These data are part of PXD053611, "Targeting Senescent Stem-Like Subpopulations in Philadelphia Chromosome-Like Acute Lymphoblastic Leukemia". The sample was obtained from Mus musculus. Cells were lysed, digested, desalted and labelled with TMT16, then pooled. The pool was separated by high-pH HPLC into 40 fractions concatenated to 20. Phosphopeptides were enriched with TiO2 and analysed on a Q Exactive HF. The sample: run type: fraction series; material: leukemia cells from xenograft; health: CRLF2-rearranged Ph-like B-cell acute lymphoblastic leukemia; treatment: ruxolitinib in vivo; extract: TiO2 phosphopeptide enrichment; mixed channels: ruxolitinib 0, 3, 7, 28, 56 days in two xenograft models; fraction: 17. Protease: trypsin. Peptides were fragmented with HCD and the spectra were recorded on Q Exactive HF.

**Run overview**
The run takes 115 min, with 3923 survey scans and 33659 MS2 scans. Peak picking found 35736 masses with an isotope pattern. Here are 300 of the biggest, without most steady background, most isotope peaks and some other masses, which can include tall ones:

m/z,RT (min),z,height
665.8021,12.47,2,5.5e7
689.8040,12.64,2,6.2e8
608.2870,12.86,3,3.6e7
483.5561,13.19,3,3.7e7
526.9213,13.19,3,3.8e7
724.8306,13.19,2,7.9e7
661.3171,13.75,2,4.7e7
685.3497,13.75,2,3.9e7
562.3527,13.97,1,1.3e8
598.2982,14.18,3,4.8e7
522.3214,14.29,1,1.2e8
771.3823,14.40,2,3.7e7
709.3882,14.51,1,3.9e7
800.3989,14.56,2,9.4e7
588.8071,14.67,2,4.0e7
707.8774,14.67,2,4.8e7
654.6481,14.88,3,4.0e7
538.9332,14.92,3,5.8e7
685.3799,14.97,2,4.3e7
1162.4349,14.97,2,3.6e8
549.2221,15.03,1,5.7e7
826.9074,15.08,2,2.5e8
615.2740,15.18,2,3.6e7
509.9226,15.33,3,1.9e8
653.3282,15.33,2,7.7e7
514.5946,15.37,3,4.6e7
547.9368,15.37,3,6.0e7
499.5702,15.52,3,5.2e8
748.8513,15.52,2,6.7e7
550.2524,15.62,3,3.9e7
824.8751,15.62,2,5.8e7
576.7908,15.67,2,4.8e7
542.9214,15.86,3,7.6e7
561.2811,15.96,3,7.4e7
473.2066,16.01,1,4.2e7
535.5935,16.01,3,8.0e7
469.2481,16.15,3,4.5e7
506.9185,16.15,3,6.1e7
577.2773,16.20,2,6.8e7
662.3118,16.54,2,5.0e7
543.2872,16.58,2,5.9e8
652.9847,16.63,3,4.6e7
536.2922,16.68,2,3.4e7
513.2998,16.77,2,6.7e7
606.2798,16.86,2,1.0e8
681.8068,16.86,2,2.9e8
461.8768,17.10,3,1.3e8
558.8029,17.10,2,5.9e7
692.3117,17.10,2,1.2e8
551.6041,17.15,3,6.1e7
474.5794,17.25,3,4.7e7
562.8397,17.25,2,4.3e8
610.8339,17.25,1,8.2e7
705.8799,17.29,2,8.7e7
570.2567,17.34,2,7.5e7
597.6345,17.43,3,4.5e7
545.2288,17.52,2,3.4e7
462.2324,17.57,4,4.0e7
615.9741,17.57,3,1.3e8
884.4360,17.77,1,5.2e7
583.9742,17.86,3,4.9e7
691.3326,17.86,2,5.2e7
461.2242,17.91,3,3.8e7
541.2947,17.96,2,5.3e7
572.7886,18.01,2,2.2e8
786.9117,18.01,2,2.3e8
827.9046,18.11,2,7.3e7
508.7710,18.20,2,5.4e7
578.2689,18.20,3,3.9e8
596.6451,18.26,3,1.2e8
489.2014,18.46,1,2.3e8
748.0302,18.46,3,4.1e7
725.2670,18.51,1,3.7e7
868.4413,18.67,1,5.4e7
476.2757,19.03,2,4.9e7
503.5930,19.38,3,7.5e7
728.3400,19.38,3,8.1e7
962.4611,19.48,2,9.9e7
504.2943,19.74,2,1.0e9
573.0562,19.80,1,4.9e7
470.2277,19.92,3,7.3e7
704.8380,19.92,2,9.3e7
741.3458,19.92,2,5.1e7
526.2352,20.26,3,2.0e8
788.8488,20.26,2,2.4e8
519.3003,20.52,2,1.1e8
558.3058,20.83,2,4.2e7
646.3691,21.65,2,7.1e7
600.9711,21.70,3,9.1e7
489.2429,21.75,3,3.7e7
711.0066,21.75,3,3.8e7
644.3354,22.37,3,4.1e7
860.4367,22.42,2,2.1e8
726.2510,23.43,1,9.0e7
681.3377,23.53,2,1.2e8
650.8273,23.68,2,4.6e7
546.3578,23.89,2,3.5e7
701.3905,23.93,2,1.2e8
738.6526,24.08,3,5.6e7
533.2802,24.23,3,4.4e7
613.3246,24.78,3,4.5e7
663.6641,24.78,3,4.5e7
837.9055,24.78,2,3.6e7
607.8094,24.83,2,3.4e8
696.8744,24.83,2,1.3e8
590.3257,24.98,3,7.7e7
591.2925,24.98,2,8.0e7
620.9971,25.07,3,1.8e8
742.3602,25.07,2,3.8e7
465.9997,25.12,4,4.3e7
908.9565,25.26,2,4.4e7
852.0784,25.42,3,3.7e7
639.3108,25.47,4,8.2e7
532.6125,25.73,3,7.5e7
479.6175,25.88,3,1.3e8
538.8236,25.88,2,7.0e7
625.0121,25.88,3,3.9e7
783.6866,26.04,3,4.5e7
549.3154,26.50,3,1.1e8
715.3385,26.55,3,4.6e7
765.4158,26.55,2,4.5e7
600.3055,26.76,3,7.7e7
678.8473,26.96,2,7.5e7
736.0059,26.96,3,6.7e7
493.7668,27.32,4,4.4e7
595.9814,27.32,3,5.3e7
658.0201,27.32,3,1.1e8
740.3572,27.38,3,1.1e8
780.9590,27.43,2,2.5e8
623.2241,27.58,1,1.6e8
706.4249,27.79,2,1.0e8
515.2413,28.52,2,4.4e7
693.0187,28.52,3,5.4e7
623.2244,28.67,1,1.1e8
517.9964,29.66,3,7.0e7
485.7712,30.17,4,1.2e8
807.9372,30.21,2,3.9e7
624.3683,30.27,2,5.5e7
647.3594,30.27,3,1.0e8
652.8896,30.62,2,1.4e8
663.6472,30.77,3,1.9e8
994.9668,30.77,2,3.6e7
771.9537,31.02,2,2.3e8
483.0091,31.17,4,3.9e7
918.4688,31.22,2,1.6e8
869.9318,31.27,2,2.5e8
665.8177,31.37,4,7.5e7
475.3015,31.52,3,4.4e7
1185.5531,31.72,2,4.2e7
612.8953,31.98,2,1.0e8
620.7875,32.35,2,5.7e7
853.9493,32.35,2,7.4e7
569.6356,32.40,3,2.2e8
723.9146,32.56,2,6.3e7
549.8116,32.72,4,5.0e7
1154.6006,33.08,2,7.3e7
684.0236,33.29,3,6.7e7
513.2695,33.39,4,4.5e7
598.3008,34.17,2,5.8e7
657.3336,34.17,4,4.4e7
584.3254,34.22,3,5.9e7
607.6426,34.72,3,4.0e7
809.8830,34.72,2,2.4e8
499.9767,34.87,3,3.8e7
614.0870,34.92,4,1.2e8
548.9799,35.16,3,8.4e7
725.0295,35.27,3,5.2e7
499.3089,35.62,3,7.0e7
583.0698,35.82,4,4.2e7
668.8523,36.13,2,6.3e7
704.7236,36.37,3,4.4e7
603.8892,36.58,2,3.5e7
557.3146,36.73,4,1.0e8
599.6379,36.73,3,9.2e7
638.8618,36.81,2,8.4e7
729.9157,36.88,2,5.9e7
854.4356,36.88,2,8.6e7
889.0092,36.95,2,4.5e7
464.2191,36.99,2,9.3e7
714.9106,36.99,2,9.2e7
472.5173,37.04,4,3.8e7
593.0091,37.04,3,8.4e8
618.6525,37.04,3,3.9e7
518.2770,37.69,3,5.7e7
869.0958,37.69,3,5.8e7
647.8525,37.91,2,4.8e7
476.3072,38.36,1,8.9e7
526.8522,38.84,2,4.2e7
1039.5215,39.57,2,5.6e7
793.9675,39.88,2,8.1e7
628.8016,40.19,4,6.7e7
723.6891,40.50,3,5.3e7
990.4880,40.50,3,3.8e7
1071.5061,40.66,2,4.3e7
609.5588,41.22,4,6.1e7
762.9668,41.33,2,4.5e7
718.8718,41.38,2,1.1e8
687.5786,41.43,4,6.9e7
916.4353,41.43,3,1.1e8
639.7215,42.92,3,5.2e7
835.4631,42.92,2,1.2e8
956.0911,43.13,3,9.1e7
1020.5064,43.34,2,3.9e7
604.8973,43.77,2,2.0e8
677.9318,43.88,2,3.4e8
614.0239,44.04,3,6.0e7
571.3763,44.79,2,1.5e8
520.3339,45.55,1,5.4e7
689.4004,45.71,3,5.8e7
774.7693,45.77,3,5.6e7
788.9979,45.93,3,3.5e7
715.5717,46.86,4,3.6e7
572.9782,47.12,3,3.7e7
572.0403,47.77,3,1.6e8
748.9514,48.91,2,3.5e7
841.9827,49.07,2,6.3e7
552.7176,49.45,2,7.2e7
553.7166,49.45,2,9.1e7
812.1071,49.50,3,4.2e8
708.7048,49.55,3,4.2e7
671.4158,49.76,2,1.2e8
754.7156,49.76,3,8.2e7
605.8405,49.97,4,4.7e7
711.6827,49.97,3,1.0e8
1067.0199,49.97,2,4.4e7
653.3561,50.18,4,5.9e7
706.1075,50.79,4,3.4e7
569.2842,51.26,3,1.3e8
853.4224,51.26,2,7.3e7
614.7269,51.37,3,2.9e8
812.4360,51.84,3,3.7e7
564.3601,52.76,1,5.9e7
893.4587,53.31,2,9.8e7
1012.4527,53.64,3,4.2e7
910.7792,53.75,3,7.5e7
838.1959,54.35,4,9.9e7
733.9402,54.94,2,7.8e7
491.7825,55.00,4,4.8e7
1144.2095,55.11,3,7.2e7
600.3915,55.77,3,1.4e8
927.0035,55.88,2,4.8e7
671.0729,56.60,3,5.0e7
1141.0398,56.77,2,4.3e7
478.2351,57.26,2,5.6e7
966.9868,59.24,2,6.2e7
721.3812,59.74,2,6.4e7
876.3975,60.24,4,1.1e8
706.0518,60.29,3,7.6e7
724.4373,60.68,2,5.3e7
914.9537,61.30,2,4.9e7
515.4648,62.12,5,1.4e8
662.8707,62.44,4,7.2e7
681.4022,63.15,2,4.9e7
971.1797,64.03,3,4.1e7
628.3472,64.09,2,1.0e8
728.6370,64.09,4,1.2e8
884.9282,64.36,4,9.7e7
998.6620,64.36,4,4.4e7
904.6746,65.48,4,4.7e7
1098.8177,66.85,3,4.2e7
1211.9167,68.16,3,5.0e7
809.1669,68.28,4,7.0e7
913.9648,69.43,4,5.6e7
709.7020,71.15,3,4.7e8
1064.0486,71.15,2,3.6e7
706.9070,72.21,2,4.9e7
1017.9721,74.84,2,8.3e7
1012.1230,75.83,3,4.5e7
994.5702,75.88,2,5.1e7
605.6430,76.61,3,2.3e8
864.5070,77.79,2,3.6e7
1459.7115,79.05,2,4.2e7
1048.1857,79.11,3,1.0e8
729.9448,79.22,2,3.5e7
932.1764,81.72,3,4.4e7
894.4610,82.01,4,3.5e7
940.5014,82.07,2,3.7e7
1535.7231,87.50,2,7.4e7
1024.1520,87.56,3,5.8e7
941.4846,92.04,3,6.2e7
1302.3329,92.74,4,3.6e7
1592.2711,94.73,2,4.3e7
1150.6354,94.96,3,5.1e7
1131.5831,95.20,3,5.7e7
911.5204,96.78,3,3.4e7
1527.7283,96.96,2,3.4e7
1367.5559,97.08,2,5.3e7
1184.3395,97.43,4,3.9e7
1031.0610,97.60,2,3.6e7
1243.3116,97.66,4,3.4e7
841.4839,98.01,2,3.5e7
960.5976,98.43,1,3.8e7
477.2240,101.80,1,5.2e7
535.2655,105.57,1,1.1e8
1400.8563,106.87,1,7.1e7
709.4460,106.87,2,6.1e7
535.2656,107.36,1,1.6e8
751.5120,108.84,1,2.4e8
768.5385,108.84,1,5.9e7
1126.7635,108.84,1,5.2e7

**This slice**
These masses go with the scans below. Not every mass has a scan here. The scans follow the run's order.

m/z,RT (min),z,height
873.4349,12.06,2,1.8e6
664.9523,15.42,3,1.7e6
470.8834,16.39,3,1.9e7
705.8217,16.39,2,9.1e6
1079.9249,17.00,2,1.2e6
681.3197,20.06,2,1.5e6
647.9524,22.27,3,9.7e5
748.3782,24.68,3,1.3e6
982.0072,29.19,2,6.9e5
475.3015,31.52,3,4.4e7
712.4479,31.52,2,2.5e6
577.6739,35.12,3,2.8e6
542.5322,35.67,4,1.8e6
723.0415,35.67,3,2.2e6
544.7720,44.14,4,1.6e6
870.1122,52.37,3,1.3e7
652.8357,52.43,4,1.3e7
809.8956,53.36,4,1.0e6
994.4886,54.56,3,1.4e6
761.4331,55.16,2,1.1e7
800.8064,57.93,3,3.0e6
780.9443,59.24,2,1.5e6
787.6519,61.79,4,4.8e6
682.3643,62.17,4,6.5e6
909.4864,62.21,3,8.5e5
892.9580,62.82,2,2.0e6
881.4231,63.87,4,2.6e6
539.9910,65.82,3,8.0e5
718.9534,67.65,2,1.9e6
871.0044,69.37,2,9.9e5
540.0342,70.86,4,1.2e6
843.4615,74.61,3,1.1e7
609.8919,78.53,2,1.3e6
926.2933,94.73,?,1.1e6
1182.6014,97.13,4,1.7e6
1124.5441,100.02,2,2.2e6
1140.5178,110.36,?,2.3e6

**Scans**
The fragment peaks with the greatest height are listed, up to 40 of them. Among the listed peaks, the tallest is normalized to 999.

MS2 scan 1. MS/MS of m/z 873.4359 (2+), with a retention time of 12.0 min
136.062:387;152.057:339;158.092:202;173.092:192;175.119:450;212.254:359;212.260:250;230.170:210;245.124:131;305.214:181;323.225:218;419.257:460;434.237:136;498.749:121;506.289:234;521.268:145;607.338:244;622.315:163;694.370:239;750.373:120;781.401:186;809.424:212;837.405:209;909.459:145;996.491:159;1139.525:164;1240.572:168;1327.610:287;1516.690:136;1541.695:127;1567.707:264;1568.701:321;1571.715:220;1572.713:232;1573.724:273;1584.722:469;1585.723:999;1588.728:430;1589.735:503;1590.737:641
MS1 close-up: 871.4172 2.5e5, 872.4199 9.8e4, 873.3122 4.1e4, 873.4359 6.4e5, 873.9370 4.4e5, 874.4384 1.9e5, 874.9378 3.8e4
Annotation:
  158.092 y1-NH3
  175.119 y1
  245.124 y2-NH3
  305.214 whole tag
  419.257 b1
  434.237 y4
  506.289 b2
  521.268 y5
  607.338 b3
  622.315 y6
  694.370 b4
  750.373 y7
  781.401 b5
  837.405 y8
  909.459 b6
  996.491 b7
  1139.525 y11
  1240.572 y12
  1327.610 y13
What it could be:
- [TMTpro]-NSTSSQSQTSTASR (99%)

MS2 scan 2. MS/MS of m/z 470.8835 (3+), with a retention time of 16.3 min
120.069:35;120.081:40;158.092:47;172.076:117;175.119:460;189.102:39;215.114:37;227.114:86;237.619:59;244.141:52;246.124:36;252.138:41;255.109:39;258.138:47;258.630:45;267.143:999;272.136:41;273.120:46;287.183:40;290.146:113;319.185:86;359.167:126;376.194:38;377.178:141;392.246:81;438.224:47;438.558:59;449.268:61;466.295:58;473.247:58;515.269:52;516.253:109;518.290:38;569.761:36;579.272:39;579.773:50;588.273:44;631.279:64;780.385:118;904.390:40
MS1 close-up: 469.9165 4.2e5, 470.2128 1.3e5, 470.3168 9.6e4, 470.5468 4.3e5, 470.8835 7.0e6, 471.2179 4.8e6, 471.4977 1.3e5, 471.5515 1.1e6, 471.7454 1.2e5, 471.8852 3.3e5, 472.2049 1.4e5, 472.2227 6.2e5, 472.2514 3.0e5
Annotation:
  120.081 imm(F)
  158.092 y1-NH3
  175.119 y1
  215.114 y3-NH3++
  244.141 int(SR)
  258.138 y4-H2O++
  258.630 y4-NH3++
  267.143 y4++
  272.136 y2-H2O
  273.120 y2-NH3
  290.146 y2
  359.167 int(DSR)
  392.246 b1
  438.224 prec-H3PO4+++
  438.558 prec-H3PO4+++ isotope
  449.268 b2
  515.269 y4-H2O
  516.253 y4-NH3
  518.290 b3-H3PO4
  588.273 a3
  631.279 y5-NH3
  780.385 b5-H3PO4
What it could be:
- [TMTpro]-SGS[Phospho]FDSRDR (98%)

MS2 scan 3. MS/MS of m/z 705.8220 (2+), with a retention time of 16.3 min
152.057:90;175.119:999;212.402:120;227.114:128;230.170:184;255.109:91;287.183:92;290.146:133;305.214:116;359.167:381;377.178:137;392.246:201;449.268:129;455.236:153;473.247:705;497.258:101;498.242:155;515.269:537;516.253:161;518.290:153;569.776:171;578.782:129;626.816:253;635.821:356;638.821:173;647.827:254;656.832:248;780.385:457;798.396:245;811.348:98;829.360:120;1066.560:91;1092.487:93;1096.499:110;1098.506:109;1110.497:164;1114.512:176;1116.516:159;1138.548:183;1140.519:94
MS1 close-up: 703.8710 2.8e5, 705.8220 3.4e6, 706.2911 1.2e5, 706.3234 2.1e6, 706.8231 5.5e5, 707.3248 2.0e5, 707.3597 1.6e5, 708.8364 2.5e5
Same neutral mass as scan 2, in a different charge state and at about the same time. A modification may sit on another residue here, which would move the fragments between the two sites. Shared peaks include that scan's b1, b2, y1 and y2.
Annotation:
  175.119 y1
  290.146 y2
  305.214 whole tag
  392.246 b1
  449.268 b2
  515.269 y4-H3PO4
  518.290 b3-H2O
  569.776 b8-H3PO4++
  656.832 prec-H3PO4++
  780.385 b5-H2O
  798.396 b5
  1138.548 b8-H3PO4
What it could be:
- [TMTpro]-SGSFDS[Phospho]RDR (98%)

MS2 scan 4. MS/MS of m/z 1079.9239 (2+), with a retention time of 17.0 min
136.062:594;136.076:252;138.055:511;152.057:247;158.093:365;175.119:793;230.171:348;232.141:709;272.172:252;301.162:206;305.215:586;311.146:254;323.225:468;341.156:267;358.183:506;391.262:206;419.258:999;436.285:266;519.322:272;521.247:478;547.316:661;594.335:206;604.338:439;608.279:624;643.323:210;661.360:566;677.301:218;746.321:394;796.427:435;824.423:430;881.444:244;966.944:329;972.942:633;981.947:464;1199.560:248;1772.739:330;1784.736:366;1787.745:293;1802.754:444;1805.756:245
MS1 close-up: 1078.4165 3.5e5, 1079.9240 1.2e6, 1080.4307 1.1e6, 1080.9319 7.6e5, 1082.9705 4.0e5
Annotation:
  136.076 imm(Y)
  158.093 y1-NH3
  175.119 y1
  232.141 y2
  301.162 y3-H3PO4
  305.215 whole tag
  358.183 y4-H3PO4
  391.262 a1
  419.258 b1
  519.322 a2
  521.247 y5-H3PO4
  547.316 b2
  604.338 b3
  608.279 y6-H3PO4
  661.360 b4
  796.427 a5
  824.423 b5
  881.444 b6
  1199.560 b10
What it could be:
- [TMTpro]-NQGGYGGSSSSS[Phospho]SYGS[Phospho]GR (55%)
- [TMTpro]-NQGGYGGSSSSSS[Phospho]YGS[Phospho]GR (15%)
- [TMTpro]-NQGGYGGSSSS[Phospho]SSYGS[Phospho]GR (15%)
- [TMTpro]-NQGGYGGS[Phospho]SSSSSYGS[Phospho]GR (5%)
The site of the modification is ambiguous.

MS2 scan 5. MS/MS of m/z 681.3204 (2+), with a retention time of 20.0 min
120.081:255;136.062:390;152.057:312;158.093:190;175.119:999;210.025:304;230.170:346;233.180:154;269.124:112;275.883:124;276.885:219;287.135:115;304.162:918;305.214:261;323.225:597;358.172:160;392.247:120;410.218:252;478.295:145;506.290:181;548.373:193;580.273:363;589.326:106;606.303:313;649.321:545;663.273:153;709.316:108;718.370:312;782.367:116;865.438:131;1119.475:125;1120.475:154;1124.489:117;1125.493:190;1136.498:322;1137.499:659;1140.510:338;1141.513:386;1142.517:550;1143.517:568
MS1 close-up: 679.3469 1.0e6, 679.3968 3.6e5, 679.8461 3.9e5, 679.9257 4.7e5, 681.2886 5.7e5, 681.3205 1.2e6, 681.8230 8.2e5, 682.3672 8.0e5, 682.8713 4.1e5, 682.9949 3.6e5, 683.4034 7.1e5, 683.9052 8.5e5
Annotation:
  120.081 imm(F)
  158.093 y1-NH3
  175.119 y1
  287.135 y2-NH3
  304.162 y2
  305.214 whole tag
  392.247 b1
  478.295 a2
  506.290 b2
  580.273 y4
  589.326 b3-CH4SO
  649.321 prec-CH4SO++
  709.316 y5
  718.370 b4-CH4SO
  782.367 b4
  865.438 b5-CH4SO
What it could be:
- [TMTpro]-SNM[Oxidation]EFEER (99%)

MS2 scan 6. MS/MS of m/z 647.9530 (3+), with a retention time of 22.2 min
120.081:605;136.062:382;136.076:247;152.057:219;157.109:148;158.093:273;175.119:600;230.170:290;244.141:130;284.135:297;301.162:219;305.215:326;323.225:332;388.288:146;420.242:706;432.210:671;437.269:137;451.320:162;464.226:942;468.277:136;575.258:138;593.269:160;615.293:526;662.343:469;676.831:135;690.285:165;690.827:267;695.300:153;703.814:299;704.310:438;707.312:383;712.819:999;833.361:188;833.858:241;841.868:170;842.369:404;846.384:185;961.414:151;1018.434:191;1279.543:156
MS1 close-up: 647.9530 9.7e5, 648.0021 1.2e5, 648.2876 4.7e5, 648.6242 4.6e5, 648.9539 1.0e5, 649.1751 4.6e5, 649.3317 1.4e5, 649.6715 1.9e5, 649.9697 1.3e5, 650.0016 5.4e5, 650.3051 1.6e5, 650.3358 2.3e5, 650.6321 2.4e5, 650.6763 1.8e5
Annotation:
  120.081 imm(F)
  136.076 imm(Y)
  157.109 y1-H2O
  158.093 y1-NH3
  175.119 y1
  244.141 y2-H3PO4
  301.162 y3-H3PO4
  305.215 whole tag
  420.242 b1
  432.210 y7-H3PO4++
  464.226 y4-H3PO4
  593.269 y5-H3PO4
  615.293 prec-H3PO4+++
  662.343 b4
  690.827 b10++
  707.312 y6-H3PO4
  712.819 y13-H3PO4++
What it could be:
- [TMTpro]-DQGGFGDRNEYGS[Phospho]R (99%)

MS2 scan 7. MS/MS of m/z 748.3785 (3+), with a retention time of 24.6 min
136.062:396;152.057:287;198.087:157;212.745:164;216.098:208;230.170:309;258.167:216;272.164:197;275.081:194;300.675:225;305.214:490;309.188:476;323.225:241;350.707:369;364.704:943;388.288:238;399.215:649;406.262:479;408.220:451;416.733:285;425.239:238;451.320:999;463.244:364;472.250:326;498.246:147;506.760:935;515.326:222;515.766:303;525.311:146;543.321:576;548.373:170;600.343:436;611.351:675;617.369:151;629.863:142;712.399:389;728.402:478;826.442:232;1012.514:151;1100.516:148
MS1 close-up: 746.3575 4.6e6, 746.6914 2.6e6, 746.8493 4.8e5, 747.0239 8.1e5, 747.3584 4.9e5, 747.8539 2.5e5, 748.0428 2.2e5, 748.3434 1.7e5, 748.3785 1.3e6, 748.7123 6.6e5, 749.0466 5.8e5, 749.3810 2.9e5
Annotation:
  198.087 int(QS-H2O)
  216.098 int(QS)
  272.164 b2++
  275.081 int(NC[Carbamidomethyl])
  300.675 b3++
  305.214 whole tag
  364.704 b4++
  399.215 b5-H2O++
  406.262 b1
  408.220 b5++
  451.320 y1
  463.244 b6-H2O++
  472.250 b6++
  506.760 b7-H2O++
  515.326 a2
  515.766 b7++
  525.311 b2-H2O
  543.321 b2
  600.343 b3
  611.351 y2
  712.399 y3
  728.402 b4
  826.442 y4
  1012.514 b7-H2O
  1100.516 y6
What it could be:
- [TMTpro]-THGQSQSINC[Carbamidomethyl]NTC[Carbamidomethyl]K[TMTpro] (99%)

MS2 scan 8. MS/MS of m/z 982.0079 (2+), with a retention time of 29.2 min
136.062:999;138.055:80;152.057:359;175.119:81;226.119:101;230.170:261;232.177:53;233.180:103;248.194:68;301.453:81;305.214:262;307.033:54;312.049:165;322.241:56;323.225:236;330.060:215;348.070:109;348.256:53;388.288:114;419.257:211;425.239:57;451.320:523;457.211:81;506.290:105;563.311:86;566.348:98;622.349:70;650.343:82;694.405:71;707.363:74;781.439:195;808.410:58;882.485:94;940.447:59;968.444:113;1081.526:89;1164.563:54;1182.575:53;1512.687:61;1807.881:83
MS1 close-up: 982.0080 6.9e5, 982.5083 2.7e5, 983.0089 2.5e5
Annotation:
  305.214 whole tag
  419.257 b1
  451.320 y1
  506.290 b2
  563.311 b3
  566.348 y2
  622.349 a4
  650.343 b4
  694.405 y3
  707.363 b5
  781.439 y4
  808.410 b6
  882.485 y5
  940.447 a7
  968.444 b7
  1081.526 b8
  1164.563 b9-H2O
  1182.575 b9
  1512.687 b12
What it could be:
- [TMTpro]-NSGSGTC[Carbamidomethyl]LTSQDK[TMTpro] (99%)

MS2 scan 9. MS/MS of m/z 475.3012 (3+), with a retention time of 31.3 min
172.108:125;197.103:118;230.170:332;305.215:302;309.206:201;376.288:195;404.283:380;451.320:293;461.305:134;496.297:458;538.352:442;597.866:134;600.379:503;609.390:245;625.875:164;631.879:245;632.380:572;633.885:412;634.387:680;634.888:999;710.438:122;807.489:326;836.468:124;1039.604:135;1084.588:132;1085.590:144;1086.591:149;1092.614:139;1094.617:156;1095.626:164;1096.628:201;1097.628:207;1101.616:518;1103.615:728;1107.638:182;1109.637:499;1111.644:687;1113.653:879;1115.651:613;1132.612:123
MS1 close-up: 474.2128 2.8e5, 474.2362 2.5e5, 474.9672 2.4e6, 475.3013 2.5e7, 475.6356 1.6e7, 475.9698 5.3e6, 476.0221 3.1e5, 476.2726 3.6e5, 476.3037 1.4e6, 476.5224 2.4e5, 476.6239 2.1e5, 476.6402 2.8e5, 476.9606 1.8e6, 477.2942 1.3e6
Annotation:
  305.215 whole tag
  309.206 b3++
  376.288 a1
  404.283 b1
  451.320 y1
  461.305 b2
  538.352 y2
  600.379 b3-NH3
  609.390 y3
  710.438 y4
  807.489 y5
What it could be:
- [TMTpro]-VGRPTASK[TMTpro] (99%)

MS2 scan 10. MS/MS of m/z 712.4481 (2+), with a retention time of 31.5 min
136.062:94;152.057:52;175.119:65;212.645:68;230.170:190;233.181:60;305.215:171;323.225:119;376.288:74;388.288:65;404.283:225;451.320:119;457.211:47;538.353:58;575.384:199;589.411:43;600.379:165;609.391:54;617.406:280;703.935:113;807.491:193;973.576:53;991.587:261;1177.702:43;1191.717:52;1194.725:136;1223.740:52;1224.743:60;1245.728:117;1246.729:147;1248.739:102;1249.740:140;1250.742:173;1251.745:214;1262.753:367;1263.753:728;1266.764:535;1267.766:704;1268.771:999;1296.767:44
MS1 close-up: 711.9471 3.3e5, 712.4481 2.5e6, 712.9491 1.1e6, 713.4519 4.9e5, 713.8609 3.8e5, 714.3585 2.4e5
Same neutral mass as scan 9, in a different charge state and at about the same time. Shared peaks include that scan's b1, y1, y2, y3 and y5.
Annotation:
  305.215 whole tag
  376.288 a1
  404.283 b1
  451.320 y1
  538.353 y2
  589.411 a3
  600.379 b3-NH3
  609.391 y3
  617.406 b3
  703.935 prec-NH3++
  807.491 y5
  973.576 b7
What it could be:
- [TMTpro]-VGRPTASK[TMTpro] (99%)

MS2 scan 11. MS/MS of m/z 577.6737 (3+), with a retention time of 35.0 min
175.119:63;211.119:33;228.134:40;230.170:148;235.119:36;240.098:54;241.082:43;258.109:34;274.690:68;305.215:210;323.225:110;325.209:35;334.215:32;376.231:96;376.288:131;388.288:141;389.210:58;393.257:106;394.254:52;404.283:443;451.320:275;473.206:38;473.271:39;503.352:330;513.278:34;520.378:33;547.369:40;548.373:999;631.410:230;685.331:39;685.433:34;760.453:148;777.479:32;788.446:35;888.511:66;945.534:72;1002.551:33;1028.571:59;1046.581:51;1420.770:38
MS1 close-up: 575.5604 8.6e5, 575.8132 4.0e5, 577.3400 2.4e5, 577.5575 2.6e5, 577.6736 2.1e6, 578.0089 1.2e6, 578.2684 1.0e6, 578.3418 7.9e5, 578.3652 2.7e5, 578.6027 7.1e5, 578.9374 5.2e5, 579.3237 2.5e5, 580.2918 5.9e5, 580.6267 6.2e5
Annotation:
  228.134 int(VQ)
  235.119 int(HP)
  240.098 int(QE-H2O)
  258.109 int(QE)
  274.690 y2++
  305.215 whole tag
  376.288 a1
  404.283 b1
  451.320 y1
  503.352 b2
  548.373 y2
  631.410 b3
  685.433 y3
  760.453 b4
  888.511 b5
  945.534 b6
  1028.571 b7-H2O
  1046.581 b7
What it could be:
- [TMTpro]-VVQEQGTHPK[TMTpro] (99%)

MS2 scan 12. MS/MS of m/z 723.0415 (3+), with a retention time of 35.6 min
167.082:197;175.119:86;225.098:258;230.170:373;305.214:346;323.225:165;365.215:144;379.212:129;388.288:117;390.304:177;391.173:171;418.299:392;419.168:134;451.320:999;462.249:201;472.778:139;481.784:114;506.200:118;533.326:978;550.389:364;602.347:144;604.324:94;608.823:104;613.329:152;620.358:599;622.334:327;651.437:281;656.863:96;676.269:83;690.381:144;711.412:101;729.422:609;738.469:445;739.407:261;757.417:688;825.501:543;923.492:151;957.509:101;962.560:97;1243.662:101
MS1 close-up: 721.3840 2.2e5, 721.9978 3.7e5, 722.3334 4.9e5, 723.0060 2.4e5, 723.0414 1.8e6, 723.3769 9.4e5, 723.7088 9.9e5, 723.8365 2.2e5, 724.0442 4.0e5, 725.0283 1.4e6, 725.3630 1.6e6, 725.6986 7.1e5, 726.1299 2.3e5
Annotation:
  225.098 int(SH)
  305.214 whole tag
  379.212 b4++
  390.304 a1
  418.299 b1
  451.320 y1
  462.249 b6-H3PO4++
  472.778 y6-H2O++
  481.784 y6++
  533.326 b2
  550.389 y2
  602.347 b3-H2O
  620.358 b3
  651.437 y3
  656.863 y10-H3PO4++
  690.381 prec-H3PO4+++
  729.422 a4
  738.469 y4
  739.407 b4-H2O
  757.417 b4
  825.501 y5
  923.492 b6-H3PO4
  962.560 y6
What it could be:
- [TMTpro]-IDSHPS[Phospho]PSHSSTVK[TMTpro] (95%)

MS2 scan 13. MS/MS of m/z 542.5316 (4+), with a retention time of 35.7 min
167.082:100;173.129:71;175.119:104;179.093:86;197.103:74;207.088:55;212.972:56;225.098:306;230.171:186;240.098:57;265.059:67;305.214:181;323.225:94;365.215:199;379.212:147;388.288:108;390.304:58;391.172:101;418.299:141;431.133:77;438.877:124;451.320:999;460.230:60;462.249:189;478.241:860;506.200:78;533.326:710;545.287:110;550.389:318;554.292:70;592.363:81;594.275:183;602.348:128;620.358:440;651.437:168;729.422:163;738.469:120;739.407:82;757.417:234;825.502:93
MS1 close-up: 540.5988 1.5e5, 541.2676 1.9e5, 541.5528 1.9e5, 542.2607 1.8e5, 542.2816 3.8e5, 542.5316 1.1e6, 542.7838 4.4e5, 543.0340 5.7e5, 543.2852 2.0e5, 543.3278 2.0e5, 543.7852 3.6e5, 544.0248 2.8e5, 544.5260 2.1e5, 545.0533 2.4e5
Same neutral mass as scan 12, at another charge and at about the same time. The peaks in common include scan 12's b3, b4, b4++, y1, y2, y3, y4 and y5.
Annotation:
  197.103 int(SH-CO)
  207.088 int(SH-H2O)
  225.098 int(SH)
  265.059 int(PS[Phospho])
  305.214 whole tag
  379.212 b4++
  390.304 a1
  418.299 b1
  451.320 y1
  462.249 b6-H3PO4++
  533.326 b2
  550.389 y2
  554.292 b8-H3PO4++
  592.363 a3
  594.275 b8-H2O++
  602.348 b3-H2O
  620.358 b3
  651.437 y3
  729.422 a4
  738.469 y4
  739.407 b4-H2O
  757.417 b4
  825.502 y5
What it could be:
- [TMTpro]-IDSHPS[Phospho]PSHSSTVK[TMTpro] (95%)

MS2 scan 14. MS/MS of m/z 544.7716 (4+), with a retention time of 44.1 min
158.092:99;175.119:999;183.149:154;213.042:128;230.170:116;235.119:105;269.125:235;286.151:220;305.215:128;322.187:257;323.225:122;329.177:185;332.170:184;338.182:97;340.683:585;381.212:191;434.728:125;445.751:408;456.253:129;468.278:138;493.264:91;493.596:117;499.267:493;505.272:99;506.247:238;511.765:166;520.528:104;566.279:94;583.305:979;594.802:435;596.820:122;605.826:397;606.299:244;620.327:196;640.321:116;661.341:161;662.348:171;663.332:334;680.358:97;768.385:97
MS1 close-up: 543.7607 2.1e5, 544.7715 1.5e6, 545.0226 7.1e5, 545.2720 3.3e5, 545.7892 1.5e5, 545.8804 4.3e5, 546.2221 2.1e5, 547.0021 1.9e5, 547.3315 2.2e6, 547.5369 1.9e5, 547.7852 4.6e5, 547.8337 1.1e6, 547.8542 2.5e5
Annotation:
  158.092 y1-NH3
  175.119 y1
  235.119 int(PH)
  286.151 int(ER)
  305.215 whole tag
  332.170 y5-NH3++
  340.683 y5++
  434.728 b4++
  445.751 y7++
  468.278 b1
  506.247 int(PHRD)
  511.765 b6++
  566.279 y4-NH3
  583.305 b2
  594.802 b8-H3PO4++
  605.826 y11-H3PO4++
  662.348 y5-H2O
  663.332 y5-NH3
  680.358 y5
What it could be:
- [TMTpro]-YDERPGPS[Phospho]PLPHRDR (99%)

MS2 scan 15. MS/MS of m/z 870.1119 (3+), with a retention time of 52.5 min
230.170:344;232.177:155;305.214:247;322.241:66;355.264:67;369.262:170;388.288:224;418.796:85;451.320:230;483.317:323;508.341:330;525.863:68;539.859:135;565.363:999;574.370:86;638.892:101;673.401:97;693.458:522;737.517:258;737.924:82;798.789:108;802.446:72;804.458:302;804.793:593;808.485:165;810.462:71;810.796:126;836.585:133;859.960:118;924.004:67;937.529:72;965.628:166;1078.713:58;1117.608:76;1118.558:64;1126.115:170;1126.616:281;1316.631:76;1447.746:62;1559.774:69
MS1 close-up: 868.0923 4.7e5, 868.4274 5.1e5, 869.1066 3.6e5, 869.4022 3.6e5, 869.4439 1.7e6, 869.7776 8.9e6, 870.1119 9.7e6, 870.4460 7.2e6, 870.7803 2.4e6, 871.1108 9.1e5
Annotation: none made
What it could be: no peptide assigned

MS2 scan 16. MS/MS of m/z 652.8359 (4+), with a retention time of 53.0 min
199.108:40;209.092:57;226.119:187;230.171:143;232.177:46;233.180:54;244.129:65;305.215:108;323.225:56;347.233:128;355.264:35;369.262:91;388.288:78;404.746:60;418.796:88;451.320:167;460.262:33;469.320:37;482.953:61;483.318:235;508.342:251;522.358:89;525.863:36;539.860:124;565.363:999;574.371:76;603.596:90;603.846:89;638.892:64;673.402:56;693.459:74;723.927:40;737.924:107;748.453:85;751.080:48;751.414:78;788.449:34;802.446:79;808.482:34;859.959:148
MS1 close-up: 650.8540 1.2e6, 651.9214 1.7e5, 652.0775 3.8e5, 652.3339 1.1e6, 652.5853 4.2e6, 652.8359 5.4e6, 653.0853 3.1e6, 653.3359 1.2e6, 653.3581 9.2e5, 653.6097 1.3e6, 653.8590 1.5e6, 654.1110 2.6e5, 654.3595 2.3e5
Annotation: none made
What it could be: not identified

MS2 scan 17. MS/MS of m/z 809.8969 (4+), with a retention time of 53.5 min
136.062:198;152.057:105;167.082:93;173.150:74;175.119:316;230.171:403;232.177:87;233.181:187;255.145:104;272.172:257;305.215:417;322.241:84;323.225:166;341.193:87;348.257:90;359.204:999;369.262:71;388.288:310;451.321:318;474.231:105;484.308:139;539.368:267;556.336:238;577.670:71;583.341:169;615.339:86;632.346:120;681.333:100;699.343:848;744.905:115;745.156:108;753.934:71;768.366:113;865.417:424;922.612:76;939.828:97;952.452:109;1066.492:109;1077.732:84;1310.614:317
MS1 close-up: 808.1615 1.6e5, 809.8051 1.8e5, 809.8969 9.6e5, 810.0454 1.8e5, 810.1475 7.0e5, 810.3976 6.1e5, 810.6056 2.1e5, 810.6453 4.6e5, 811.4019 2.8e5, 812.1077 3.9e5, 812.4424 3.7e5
Annotation:
  175.119 y1
  255.145 y2-NH3
  272.172 y2
  305.215 whole tag
  341.193 y3-H2O
  359.204 y3
  369.262 b1++
  474.231 y4
  484.308 b3++
  615.339 b5++
  681.333 y6-H2O
  699.343 y6
  768.366 y7-H3PO4
  865.417 y8-H3PO4
  952.452 y9-H3PO4
  1066.492 y10-H3PO4
  1310.614 y12-H3PO4
What it could be:
- [TMTpro]-K[TMTpro]TEM[Oxidation]DK[TMTpro]S[Phospho]PFNSPS[Phospho]PQDSPR (99%)

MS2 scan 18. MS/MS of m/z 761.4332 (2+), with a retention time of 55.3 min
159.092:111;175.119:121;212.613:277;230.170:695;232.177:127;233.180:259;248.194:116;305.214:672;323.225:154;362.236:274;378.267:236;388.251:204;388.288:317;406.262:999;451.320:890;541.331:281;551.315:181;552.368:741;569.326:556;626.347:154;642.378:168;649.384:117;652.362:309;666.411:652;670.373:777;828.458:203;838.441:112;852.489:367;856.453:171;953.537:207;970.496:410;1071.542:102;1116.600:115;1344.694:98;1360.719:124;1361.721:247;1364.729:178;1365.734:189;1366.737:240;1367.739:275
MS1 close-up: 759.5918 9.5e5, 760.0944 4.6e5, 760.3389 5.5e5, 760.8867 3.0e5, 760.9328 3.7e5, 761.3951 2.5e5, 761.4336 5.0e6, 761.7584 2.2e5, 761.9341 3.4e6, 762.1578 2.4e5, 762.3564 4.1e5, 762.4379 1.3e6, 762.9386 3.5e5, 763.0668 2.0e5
Annotation:
  159.092 imm(W)
  305.214 whole tag
  378.267 a1
  406.262 b1
  451.320 y1
  541.331 a2
  551.315 b2-H2O
  552.368 y2
  569.326 b2
  642.378 a3
  649.384 y3-NH3
  652.362 b3-H2O
  666.411 y3
  670.373 b3
  828.458 a4
  838.441 b4-H2O
  852.489 y4
  856.453 b4
  953.537 y5
  970.496 b5
  1071.542 b6
  1116.600 y6
What it could be:
- [TMTpro]-TYTWNTK[TMTpro] (99%)

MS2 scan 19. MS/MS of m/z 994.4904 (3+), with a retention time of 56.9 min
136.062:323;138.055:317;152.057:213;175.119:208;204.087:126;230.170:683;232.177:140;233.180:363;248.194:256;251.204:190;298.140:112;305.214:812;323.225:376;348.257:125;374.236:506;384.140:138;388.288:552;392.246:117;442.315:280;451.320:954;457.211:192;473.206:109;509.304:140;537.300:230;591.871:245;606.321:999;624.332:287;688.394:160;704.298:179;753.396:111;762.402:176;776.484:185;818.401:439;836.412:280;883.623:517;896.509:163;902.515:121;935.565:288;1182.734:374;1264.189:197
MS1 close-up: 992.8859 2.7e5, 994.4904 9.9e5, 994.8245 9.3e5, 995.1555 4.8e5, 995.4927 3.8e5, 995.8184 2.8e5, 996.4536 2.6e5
Annotation:
  305.214 whole tag
  442.315 y2++
  451.320 y1
  537.300 b2-H3PO4
  591.871 y5++
  704.298 b3-H3PO4
  883.623 y2
  935.565 y9-H3PO4++
  1182.734 y5
What it could be:
- [TMTpro]-S[Phospho]YS[Phospho]PDGK[TMTpro]ES[Phospho]PSDK[TMTpro]K[TMTpro] (50%)
- [TMTpro]-SY[Phospho]S[Phospho]PDGK[TMTpro]ES[Phospho]PSDK[TMTpro]K[TMTpro] (5%)
- something unlisted (45%)
The site of the modification is ambiguous.

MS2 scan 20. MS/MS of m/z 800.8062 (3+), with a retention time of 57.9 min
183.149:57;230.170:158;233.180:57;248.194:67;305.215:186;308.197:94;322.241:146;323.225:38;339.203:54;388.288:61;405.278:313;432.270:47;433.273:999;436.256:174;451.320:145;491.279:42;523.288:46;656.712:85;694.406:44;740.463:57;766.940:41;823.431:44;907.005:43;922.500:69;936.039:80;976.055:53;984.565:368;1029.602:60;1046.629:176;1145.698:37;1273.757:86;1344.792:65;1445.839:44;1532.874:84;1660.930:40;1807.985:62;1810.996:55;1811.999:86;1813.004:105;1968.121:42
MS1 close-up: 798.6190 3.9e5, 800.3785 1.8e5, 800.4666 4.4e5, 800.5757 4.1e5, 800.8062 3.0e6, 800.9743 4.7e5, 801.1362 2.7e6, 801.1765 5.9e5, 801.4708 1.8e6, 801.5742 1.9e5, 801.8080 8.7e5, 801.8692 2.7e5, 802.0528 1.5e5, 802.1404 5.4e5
Annotation:
  305.215 whole tag
  308.197 int(PPI)
  339.203 int(PIQ)
  405.278 a1
  433.273 b1
  436.256 int(PPIQ)
  451.320 y1
  523.288 int(PPIQS)
  656.712 y16+++
  694.406 y3
  740.463 b4
  766.940 y12++
  936.039 y15++
  976.055 y16-NH3++
  984.565 y16++
  1029.602 y6-NH3
  1046.629 y6
  1145.698 y7
  1273.757 y9
  1344.792 y10
  1445.839 y11
  1532.874 y12
  1660.930 y13
  1968.121 y16
What it could be:
- [TMTpro]-QPPIQSTAGAVPVRNEK[TMTpro] (90%)

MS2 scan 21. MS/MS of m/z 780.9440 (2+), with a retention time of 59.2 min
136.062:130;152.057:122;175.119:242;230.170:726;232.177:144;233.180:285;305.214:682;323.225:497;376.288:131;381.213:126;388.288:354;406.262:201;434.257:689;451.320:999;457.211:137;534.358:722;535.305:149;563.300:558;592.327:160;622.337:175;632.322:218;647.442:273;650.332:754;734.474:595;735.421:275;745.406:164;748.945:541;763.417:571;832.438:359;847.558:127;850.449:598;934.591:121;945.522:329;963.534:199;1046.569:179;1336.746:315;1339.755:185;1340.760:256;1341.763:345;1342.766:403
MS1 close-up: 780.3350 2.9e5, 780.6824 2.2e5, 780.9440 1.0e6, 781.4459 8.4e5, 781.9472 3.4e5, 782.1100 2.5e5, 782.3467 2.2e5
Annotation:
  305.214 whole tag
  406.262 a1
  434.257 b1
  451.320 y1
  534.358 y2-CH4SO
  535.305 a2
  563.300 b2
  622.337 a3
  632.322 b3-H2O
  647.442 y3-CH4SO
  650.332 b3
  734.474 y4-CH4SO
  735.421 a4
  745.406 b4-H2O
  748.945 prec-CH4SO++
  763.417 b4
  832.438 b5-H2O
  847.558 y5-CH4SO
  850.449 b5
  934.591 y6-CH4SO
  945.522 b6-H2O
  963.534 b6
  1046.569 b7-CH4SO
What it could be:
- [TMTpro]-EESISLM[Oxidation]K[TMTpro] (99%)

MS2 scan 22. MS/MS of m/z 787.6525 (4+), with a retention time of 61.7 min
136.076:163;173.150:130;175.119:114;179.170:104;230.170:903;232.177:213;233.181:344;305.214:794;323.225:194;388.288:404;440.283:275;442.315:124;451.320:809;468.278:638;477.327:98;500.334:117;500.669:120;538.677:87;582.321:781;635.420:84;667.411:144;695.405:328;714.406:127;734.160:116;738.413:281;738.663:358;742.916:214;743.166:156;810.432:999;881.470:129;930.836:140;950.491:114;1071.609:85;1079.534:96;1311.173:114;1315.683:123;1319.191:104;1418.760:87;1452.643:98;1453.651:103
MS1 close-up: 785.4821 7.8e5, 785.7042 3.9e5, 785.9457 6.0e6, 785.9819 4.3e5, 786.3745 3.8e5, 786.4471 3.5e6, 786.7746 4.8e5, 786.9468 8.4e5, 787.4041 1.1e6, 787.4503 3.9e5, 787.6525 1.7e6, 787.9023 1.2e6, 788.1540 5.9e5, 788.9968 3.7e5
Annotation:
  136.076 imm(Y)
  305.214 whole tag
  440.283 a1
  442.315 y2++
  451.320 y1
  468.278 b1
  477.327 y4+++
  582.321 b2
  667.411 a3
  695.405 b3
  810.432 b4
  881.470 b5
  950.491 b6-H3PO4
  1079.534 b7-H3PO4
  1452.643 b10-H3PO4
  1453.651 b10-H3PO4 isotope
What it could be:
- [TMTpro]-YNLDAS[Phospho]EEEDS[Phospho]NK[TMTpro]K[TMTpro]K[TMTpro] with an M+1 precursor (98%)

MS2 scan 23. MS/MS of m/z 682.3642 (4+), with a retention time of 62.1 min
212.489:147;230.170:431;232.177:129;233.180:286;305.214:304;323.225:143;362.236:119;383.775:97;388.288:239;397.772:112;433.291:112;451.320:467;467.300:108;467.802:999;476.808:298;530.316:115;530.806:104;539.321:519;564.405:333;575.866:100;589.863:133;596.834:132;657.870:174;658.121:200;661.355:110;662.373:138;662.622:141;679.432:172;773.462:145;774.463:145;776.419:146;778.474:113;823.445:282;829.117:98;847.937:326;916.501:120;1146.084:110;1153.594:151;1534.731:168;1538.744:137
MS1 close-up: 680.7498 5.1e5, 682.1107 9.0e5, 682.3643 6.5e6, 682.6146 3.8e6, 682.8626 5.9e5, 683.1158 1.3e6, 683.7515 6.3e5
Annotation:
  305.214 whole tag
  362.236 b1
  397.772 b2++
  433.291 b3++
  451.320 y1
  467.802 b4-H3PO4++
  530.316 y6-H2O++
  530.806 y6-NH3++
  539.321 y6++
  564.405 y2
  589.863 b6-H3PO4++
  596.834 y7++
  657.870 prec-H3PO4++++
  658.121 prec-H3PO4++++ isotope
  661.355 y8++
  679.432 y3
  776.419 b9-H3PO4++
  847.937 y11++
What it could be:
- [TMTpro]-GK[TMTpro]AS[Phospho]PFEEDQNRDLK[TMTpro] (99%)

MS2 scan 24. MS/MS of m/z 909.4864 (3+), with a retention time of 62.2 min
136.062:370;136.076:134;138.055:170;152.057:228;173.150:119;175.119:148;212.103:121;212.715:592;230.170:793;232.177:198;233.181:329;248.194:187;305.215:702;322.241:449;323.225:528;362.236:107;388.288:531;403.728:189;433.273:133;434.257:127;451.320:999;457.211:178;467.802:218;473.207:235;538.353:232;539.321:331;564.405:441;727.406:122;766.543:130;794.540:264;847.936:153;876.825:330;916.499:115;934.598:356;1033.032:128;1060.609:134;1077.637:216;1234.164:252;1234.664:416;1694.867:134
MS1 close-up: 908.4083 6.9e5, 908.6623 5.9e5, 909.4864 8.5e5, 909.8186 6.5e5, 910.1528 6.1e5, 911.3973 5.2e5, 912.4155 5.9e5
Same neutral mass as scan 23, at another charge and at about the same time. The peaks in common include scan 23's b1, y1, y2, y6++ and y11++.
Annotation:
  305.215 whole tag
  362.236 b1
  451.320 y1
  467.802 b4-H3PO4++
  539.321 y6++
  564.405 y2
  766.543 a2
  794.540 b2
  847.936 y11++
  876.825 prec-H3PO4+++
  934.598 b4-H3PO4
  1033.032 b13-H3PO4++
  1060.609 y6-NH3
  1077.637 y6
  1694.867 y11
What it could be:
- [TMTpro]-GK[TMTpro]AS[Phospho]PFEEDQNRDLK[TMTpro] (90%)

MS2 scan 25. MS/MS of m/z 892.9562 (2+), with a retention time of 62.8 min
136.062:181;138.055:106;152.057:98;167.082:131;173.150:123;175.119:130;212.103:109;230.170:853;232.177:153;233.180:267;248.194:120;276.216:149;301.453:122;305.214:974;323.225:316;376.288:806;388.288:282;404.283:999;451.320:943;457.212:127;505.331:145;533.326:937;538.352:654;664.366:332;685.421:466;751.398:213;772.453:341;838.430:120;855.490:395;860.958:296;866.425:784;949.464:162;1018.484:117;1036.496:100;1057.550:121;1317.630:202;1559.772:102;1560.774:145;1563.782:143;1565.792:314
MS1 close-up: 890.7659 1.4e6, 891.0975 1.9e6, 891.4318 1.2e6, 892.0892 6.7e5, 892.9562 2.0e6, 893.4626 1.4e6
Annotation:
  305.214 whole tag
  376.288 a1
  404.283 b1
  451.320 y1
  505.331 a2
  533.326 b2
  538.352 y2
  664.366 b3
  685.421 y3
  751.398 b4
  772.453 y4
  838.430 a5
  855.490 y5-CH4SO
  860.958 prec-CH4SO++
  866.425 b5
  949.464 b6-CH4SO
  1036.496 b7-CH4SO
  1057.550 y7-CH4SO
  1317.630 y9-CH4SO
What it could be:
- [TMTpro]-VEMSDM[Oxidation]SFSK[TMTpro] (99%)

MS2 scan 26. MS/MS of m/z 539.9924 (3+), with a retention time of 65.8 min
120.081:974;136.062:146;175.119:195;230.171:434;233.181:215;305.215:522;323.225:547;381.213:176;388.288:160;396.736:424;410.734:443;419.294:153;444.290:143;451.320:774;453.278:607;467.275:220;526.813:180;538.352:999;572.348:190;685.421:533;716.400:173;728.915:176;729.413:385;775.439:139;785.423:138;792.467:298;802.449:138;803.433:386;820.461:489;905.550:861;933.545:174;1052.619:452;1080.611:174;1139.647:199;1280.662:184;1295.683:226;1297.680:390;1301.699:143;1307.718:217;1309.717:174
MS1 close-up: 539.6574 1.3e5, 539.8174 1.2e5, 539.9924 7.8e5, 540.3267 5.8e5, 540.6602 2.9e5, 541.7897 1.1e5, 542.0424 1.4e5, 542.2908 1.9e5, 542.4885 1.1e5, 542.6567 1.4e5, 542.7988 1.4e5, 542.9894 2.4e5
Annotation:
  120.081 imm(F)
  305.215 whole tag
  410.734 b6++
  451.320 y1
  467.275 b7++
  538.352 y2
  572.348 b3-NH3
  685.421 y3
  716.400 b5-NH3
  792.467 a6
  802.449 b6-H2O
  803.433 b6-NH3
  820.461 b6
  905.550 a7
  933.545 b7
  1052.619 a8
  1080.611 b8
  1139.647 y9-H2O
What it could be:
- [TMTpro]-RGASGSIFSK[TMTpro] (70%)
- something unlisted (30%)

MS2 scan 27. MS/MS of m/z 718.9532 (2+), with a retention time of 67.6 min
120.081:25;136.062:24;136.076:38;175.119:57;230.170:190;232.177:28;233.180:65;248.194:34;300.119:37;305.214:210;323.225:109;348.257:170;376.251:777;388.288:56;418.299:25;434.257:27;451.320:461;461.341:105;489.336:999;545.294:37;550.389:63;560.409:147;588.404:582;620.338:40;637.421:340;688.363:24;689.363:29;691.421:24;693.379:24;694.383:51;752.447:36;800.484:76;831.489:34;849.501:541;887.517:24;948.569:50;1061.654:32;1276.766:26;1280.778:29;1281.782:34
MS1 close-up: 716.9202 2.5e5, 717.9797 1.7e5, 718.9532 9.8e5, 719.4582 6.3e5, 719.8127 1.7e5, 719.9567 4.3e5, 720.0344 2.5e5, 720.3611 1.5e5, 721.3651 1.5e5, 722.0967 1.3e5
Annotation:
  300.119 int(PDS)
  305.214 whole tag
  348.257 a1
  376.251 b1
  451.320 y1
  461.341 a2
  489.336 b2
  550.389 y2
  560.409 a3
  588.404 b3
  637.421 y3
  752.447 y4
  800.484 b5
  831.489 y5-H2O
  849.501 y5
  887.517 b6
  948.569 y6
  1061.654 y7
What it could be:
- [TMTpro]-ALVPDSVK[TMTpro] (99%)

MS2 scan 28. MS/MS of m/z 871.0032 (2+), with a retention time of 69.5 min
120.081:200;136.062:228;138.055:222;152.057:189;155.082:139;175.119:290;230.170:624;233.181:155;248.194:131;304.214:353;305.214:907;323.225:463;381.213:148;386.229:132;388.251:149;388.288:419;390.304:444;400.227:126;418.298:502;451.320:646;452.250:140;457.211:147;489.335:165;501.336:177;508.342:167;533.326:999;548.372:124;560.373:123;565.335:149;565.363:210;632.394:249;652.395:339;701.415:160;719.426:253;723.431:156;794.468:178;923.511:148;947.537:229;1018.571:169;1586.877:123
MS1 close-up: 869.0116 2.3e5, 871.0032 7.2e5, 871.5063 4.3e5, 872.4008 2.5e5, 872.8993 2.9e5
Annotation:
  305.214 whole tag
  390.304 a1
  418.298 b1
  451.320 y1
  508.342 y2
  533.326 b2
  565.363 y3
  632.394 b3
  652.395 y4
  701.415 b4-H2O
  719.426 b4
  723.431 y5
  794.468 y6
  923.511 y7
  947.537 b6
  1018.571 b7
What it could be:
- [TMTpro]-IDVSVEAASGGK[TMTpro] (99%)

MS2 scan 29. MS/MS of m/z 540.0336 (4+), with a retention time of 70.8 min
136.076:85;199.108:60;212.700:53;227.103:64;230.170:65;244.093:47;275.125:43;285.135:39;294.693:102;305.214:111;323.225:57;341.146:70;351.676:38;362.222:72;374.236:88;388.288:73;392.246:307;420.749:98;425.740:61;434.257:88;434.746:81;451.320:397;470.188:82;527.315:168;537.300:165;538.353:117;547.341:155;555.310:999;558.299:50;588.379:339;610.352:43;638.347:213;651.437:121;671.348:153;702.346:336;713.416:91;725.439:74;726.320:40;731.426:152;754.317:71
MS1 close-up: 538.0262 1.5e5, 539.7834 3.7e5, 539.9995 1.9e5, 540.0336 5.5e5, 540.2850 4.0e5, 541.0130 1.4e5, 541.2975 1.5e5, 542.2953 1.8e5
Annotation:
  136.076 imm(Y)
  199.108 int(PE-CO)
  227.103 int(PE)
  244.093 int(EN)
  275.125 int(HH)
  285.135 int(FH)
  294.693 y2++
  305.214 whole tag
  341.146 int(PEN)
  392.246 b1
  451.320 y1
  470.188 int(PENE)
  527.315 a2
  537.300 b2-H2O
  555.310 b2
  558.299 y6++
  588.379 y2
  638.347 b3-CH4SO
  671.348 y8++
  702.346 b3
  725.439 y3
  754.317 int(PENEFH)
What it could be:
- [TMTpro]-SYM[Oxidation]IPENEFHHK[TMTpro] with an M+1 precursor (99%)

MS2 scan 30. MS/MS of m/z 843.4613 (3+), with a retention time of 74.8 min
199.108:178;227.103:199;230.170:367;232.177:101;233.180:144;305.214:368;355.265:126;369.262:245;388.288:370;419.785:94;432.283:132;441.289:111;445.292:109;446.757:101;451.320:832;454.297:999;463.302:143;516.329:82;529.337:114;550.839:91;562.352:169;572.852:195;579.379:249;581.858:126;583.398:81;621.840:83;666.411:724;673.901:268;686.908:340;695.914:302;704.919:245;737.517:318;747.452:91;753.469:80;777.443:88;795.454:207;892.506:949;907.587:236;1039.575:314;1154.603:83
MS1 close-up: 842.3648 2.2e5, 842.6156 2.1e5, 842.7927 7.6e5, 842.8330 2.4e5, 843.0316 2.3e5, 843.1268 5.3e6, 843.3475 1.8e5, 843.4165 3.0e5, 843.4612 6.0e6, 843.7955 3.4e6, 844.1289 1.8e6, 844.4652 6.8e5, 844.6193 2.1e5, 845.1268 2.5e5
Annotation: none made
What it could be: unidentified

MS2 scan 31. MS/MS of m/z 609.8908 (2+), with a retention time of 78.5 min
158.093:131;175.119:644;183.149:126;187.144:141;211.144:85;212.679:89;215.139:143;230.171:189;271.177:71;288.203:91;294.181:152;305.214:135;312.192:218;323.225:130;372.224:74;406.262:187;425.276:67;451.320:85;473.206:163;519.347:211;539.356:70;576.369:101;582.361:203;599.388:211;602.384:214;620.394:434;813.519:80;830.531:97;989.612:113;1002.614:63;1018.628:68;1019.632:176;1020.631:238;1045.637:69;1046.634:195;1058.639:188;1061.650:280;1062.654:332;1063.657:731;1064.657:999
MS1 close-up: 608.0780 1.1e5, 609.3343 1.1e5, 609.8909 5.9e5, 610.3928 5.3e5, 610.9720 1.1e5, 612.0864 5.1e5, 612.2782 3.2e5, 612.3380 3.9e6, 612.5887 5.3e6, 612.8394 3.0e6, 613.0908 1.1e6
Annotation:
  158.093 y1-NH3
  175.119 y1
  271.177 y2-NH3
  288.203 y2
  294.181 int(LTP-H2O)
  305.214 whole tag
  312.192 int(LTP)
  372.224 y3-NH3
  406.262 b1
  425.276 int(LTPL)
  519.347 b2
  582.361 y5-NH3
  599.388 y5
  602.384 b3-H2O
  620.394 b3
  813.519 y7
  830.531 b5
What it could be:
- [TMTpro]-TLTPLTLR (99%)

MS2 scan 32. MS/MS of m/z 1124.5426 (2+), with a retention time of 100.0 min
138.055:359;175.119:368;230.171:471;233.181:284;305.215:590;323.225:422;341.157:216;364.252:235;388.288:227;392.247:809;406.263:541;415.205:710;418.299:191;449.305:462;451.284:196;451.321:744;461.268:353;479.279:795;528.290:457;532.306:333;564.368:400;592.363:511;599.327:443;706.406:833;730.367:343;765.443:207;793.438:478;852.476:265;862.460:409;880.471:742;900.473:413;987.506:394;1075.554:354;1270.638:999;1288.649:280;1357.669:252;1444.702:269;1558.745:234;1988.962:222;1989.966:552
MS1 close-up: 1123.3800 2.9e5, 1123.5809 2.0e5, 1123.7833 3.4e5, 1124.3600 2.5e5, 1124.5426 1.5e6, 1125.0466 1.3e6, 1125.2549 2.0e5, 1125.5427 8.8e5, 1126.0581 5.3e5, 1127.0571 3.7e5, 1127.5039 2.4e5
Annotation:
  175.119 y1
  305.215 whole tag
  364.252 a1
  392.247 b1
  415.205 y4-H3PO4
  451.284 a2
  461.268 b2-H2O
  479.279 b2
  528.290 y5-H3PO4
  564.368 a3
  592.363 b3
  599.327 y6-H3PO4
  706.406 b4
  730.367 y7-H3PO4
  765.443 a5
  793.438 b5
  852.476 a6
  862.460 b6-H2O
  880.471 b6
  900.473 y9-H3PO4
  987.506 y10-H3PO4
  1075.554 prec-H3PO4++
  1270.638 y12-H3PO4
  1357.669 y13-H3PO4
  1444.702 y14-H3PO4
  1558.745 y15-H3PO4
What it could be:
- [TMTpro]-SSLNSSPWSGLMALGNS[Phospho]R (99%)

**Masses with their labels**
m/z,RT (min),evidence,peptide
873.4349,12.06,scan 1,[TMTpro]-NSTSSQSQTSTASR
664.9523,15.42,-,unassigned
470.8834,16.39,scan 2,[TMTpro]-SGS[Phospho]FDSRDR
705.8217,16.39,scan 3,[TMTpro]-SGSFDS[Phospho]RDR
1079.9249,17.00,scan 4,[TMTpro]-NQGGYGGSSSSS[Phospho]SYGS[Phospho]GR (site uncertain)
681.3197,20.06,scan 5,[TMTpro]-SNM[Oxidation]EFEER
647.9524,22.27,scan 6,[TMTpro]-DQGGFGDRNEYGS[Phospho]R
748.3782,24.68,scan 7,[TMTpro]-THGQSQSINC[Carbamidomethyl]NTC[Carbamidomethyl]K[TMTpro]
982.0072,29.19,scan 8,[TMTpro]-NSGSGTC[Carbamidomethyl]LTSQDK[TMTpro]
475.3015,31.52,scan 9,[TMTpro]-VGRPTASK[TMTpro]
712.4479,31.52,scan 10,[TMTpro]-VGRPTASK[TMTpro]
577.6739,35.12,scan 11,[TMTpro]-VVQEQGTHPK[TMTpro]
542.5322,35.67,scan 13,[TMTpro]-IDSHPS[Phospho]PSHSSTVK[TMTpro]
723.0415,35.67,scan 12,[TMTpro]-IDSHPS[Phospho]PSHSSTVK[TMTpro]
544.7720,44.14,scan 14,[TMTpro]-YDERPGPS[Phospho]PLPHRDR
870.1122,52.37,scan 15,unassigned
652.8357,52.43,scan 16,unassigned
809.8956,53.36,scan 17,[TMTpro]-K[TMTpro]TEM[Oxidation]DK[TMTpro]S[Phospho]PFNSPS[Phospho]PQDSPR
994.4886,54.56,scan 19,[TMTpro]-S[Phospho]YS[Phospho]PDGK[TMTpro]ES[Phospho]PSDK[TMTpro]K[TMTpro] (uncertain)
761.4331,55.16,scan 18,[TMTpro]-TYTWNTK[TMTpro]
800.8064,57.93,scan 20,[TMTpro]-QPPIQSTAGAVPVRNEK[TMTpro]
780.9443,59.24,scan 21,[TMTpro]-EESISLM[Oxidation]K[TMTpro]
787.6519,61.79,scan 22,[TMTpro]-YNLDAS[Phospho]EEEDS[Phospho]NK[TMTpro]K[TMTpro]K[TMTpro] with an M+1 precursor
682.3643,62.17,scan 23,[TMTpro]-GK[TMTpro]AS[Phospho]PFEEDQNRDLK[TMTpro]
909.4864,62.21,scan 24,[TMTpro]-GK[TMTpro]AS[Phospho]PFEEDQNRDLK[TMTpro]
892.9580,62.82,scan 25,[TMTpro]-VEMSDM[Oxidation]SFSK[TMTpro]
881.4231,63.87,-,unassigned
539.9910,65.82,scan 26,[TMTpro]-RGASGSIFSK[TMTpro] (uncertain)
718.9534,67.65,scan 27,[TMTpro]-ALVPDSVK[TMTpro]
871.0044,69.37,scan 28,[TMTpro]-IDVSVEAASGGK[TMTpro]
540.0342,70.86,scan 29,[TMTpro]-SYM[Oxidation]IPENEFHHK[TMTpro] with an M+1 precursor
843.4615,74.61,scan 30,unassigned
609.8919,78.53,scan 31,[TMTpro]-TLTPLTLR
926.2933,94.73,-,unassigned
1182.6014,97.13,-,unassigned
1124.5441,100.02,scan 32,[TMTpro]-SSLNSSPWSGLMALGNS[Phospho]R
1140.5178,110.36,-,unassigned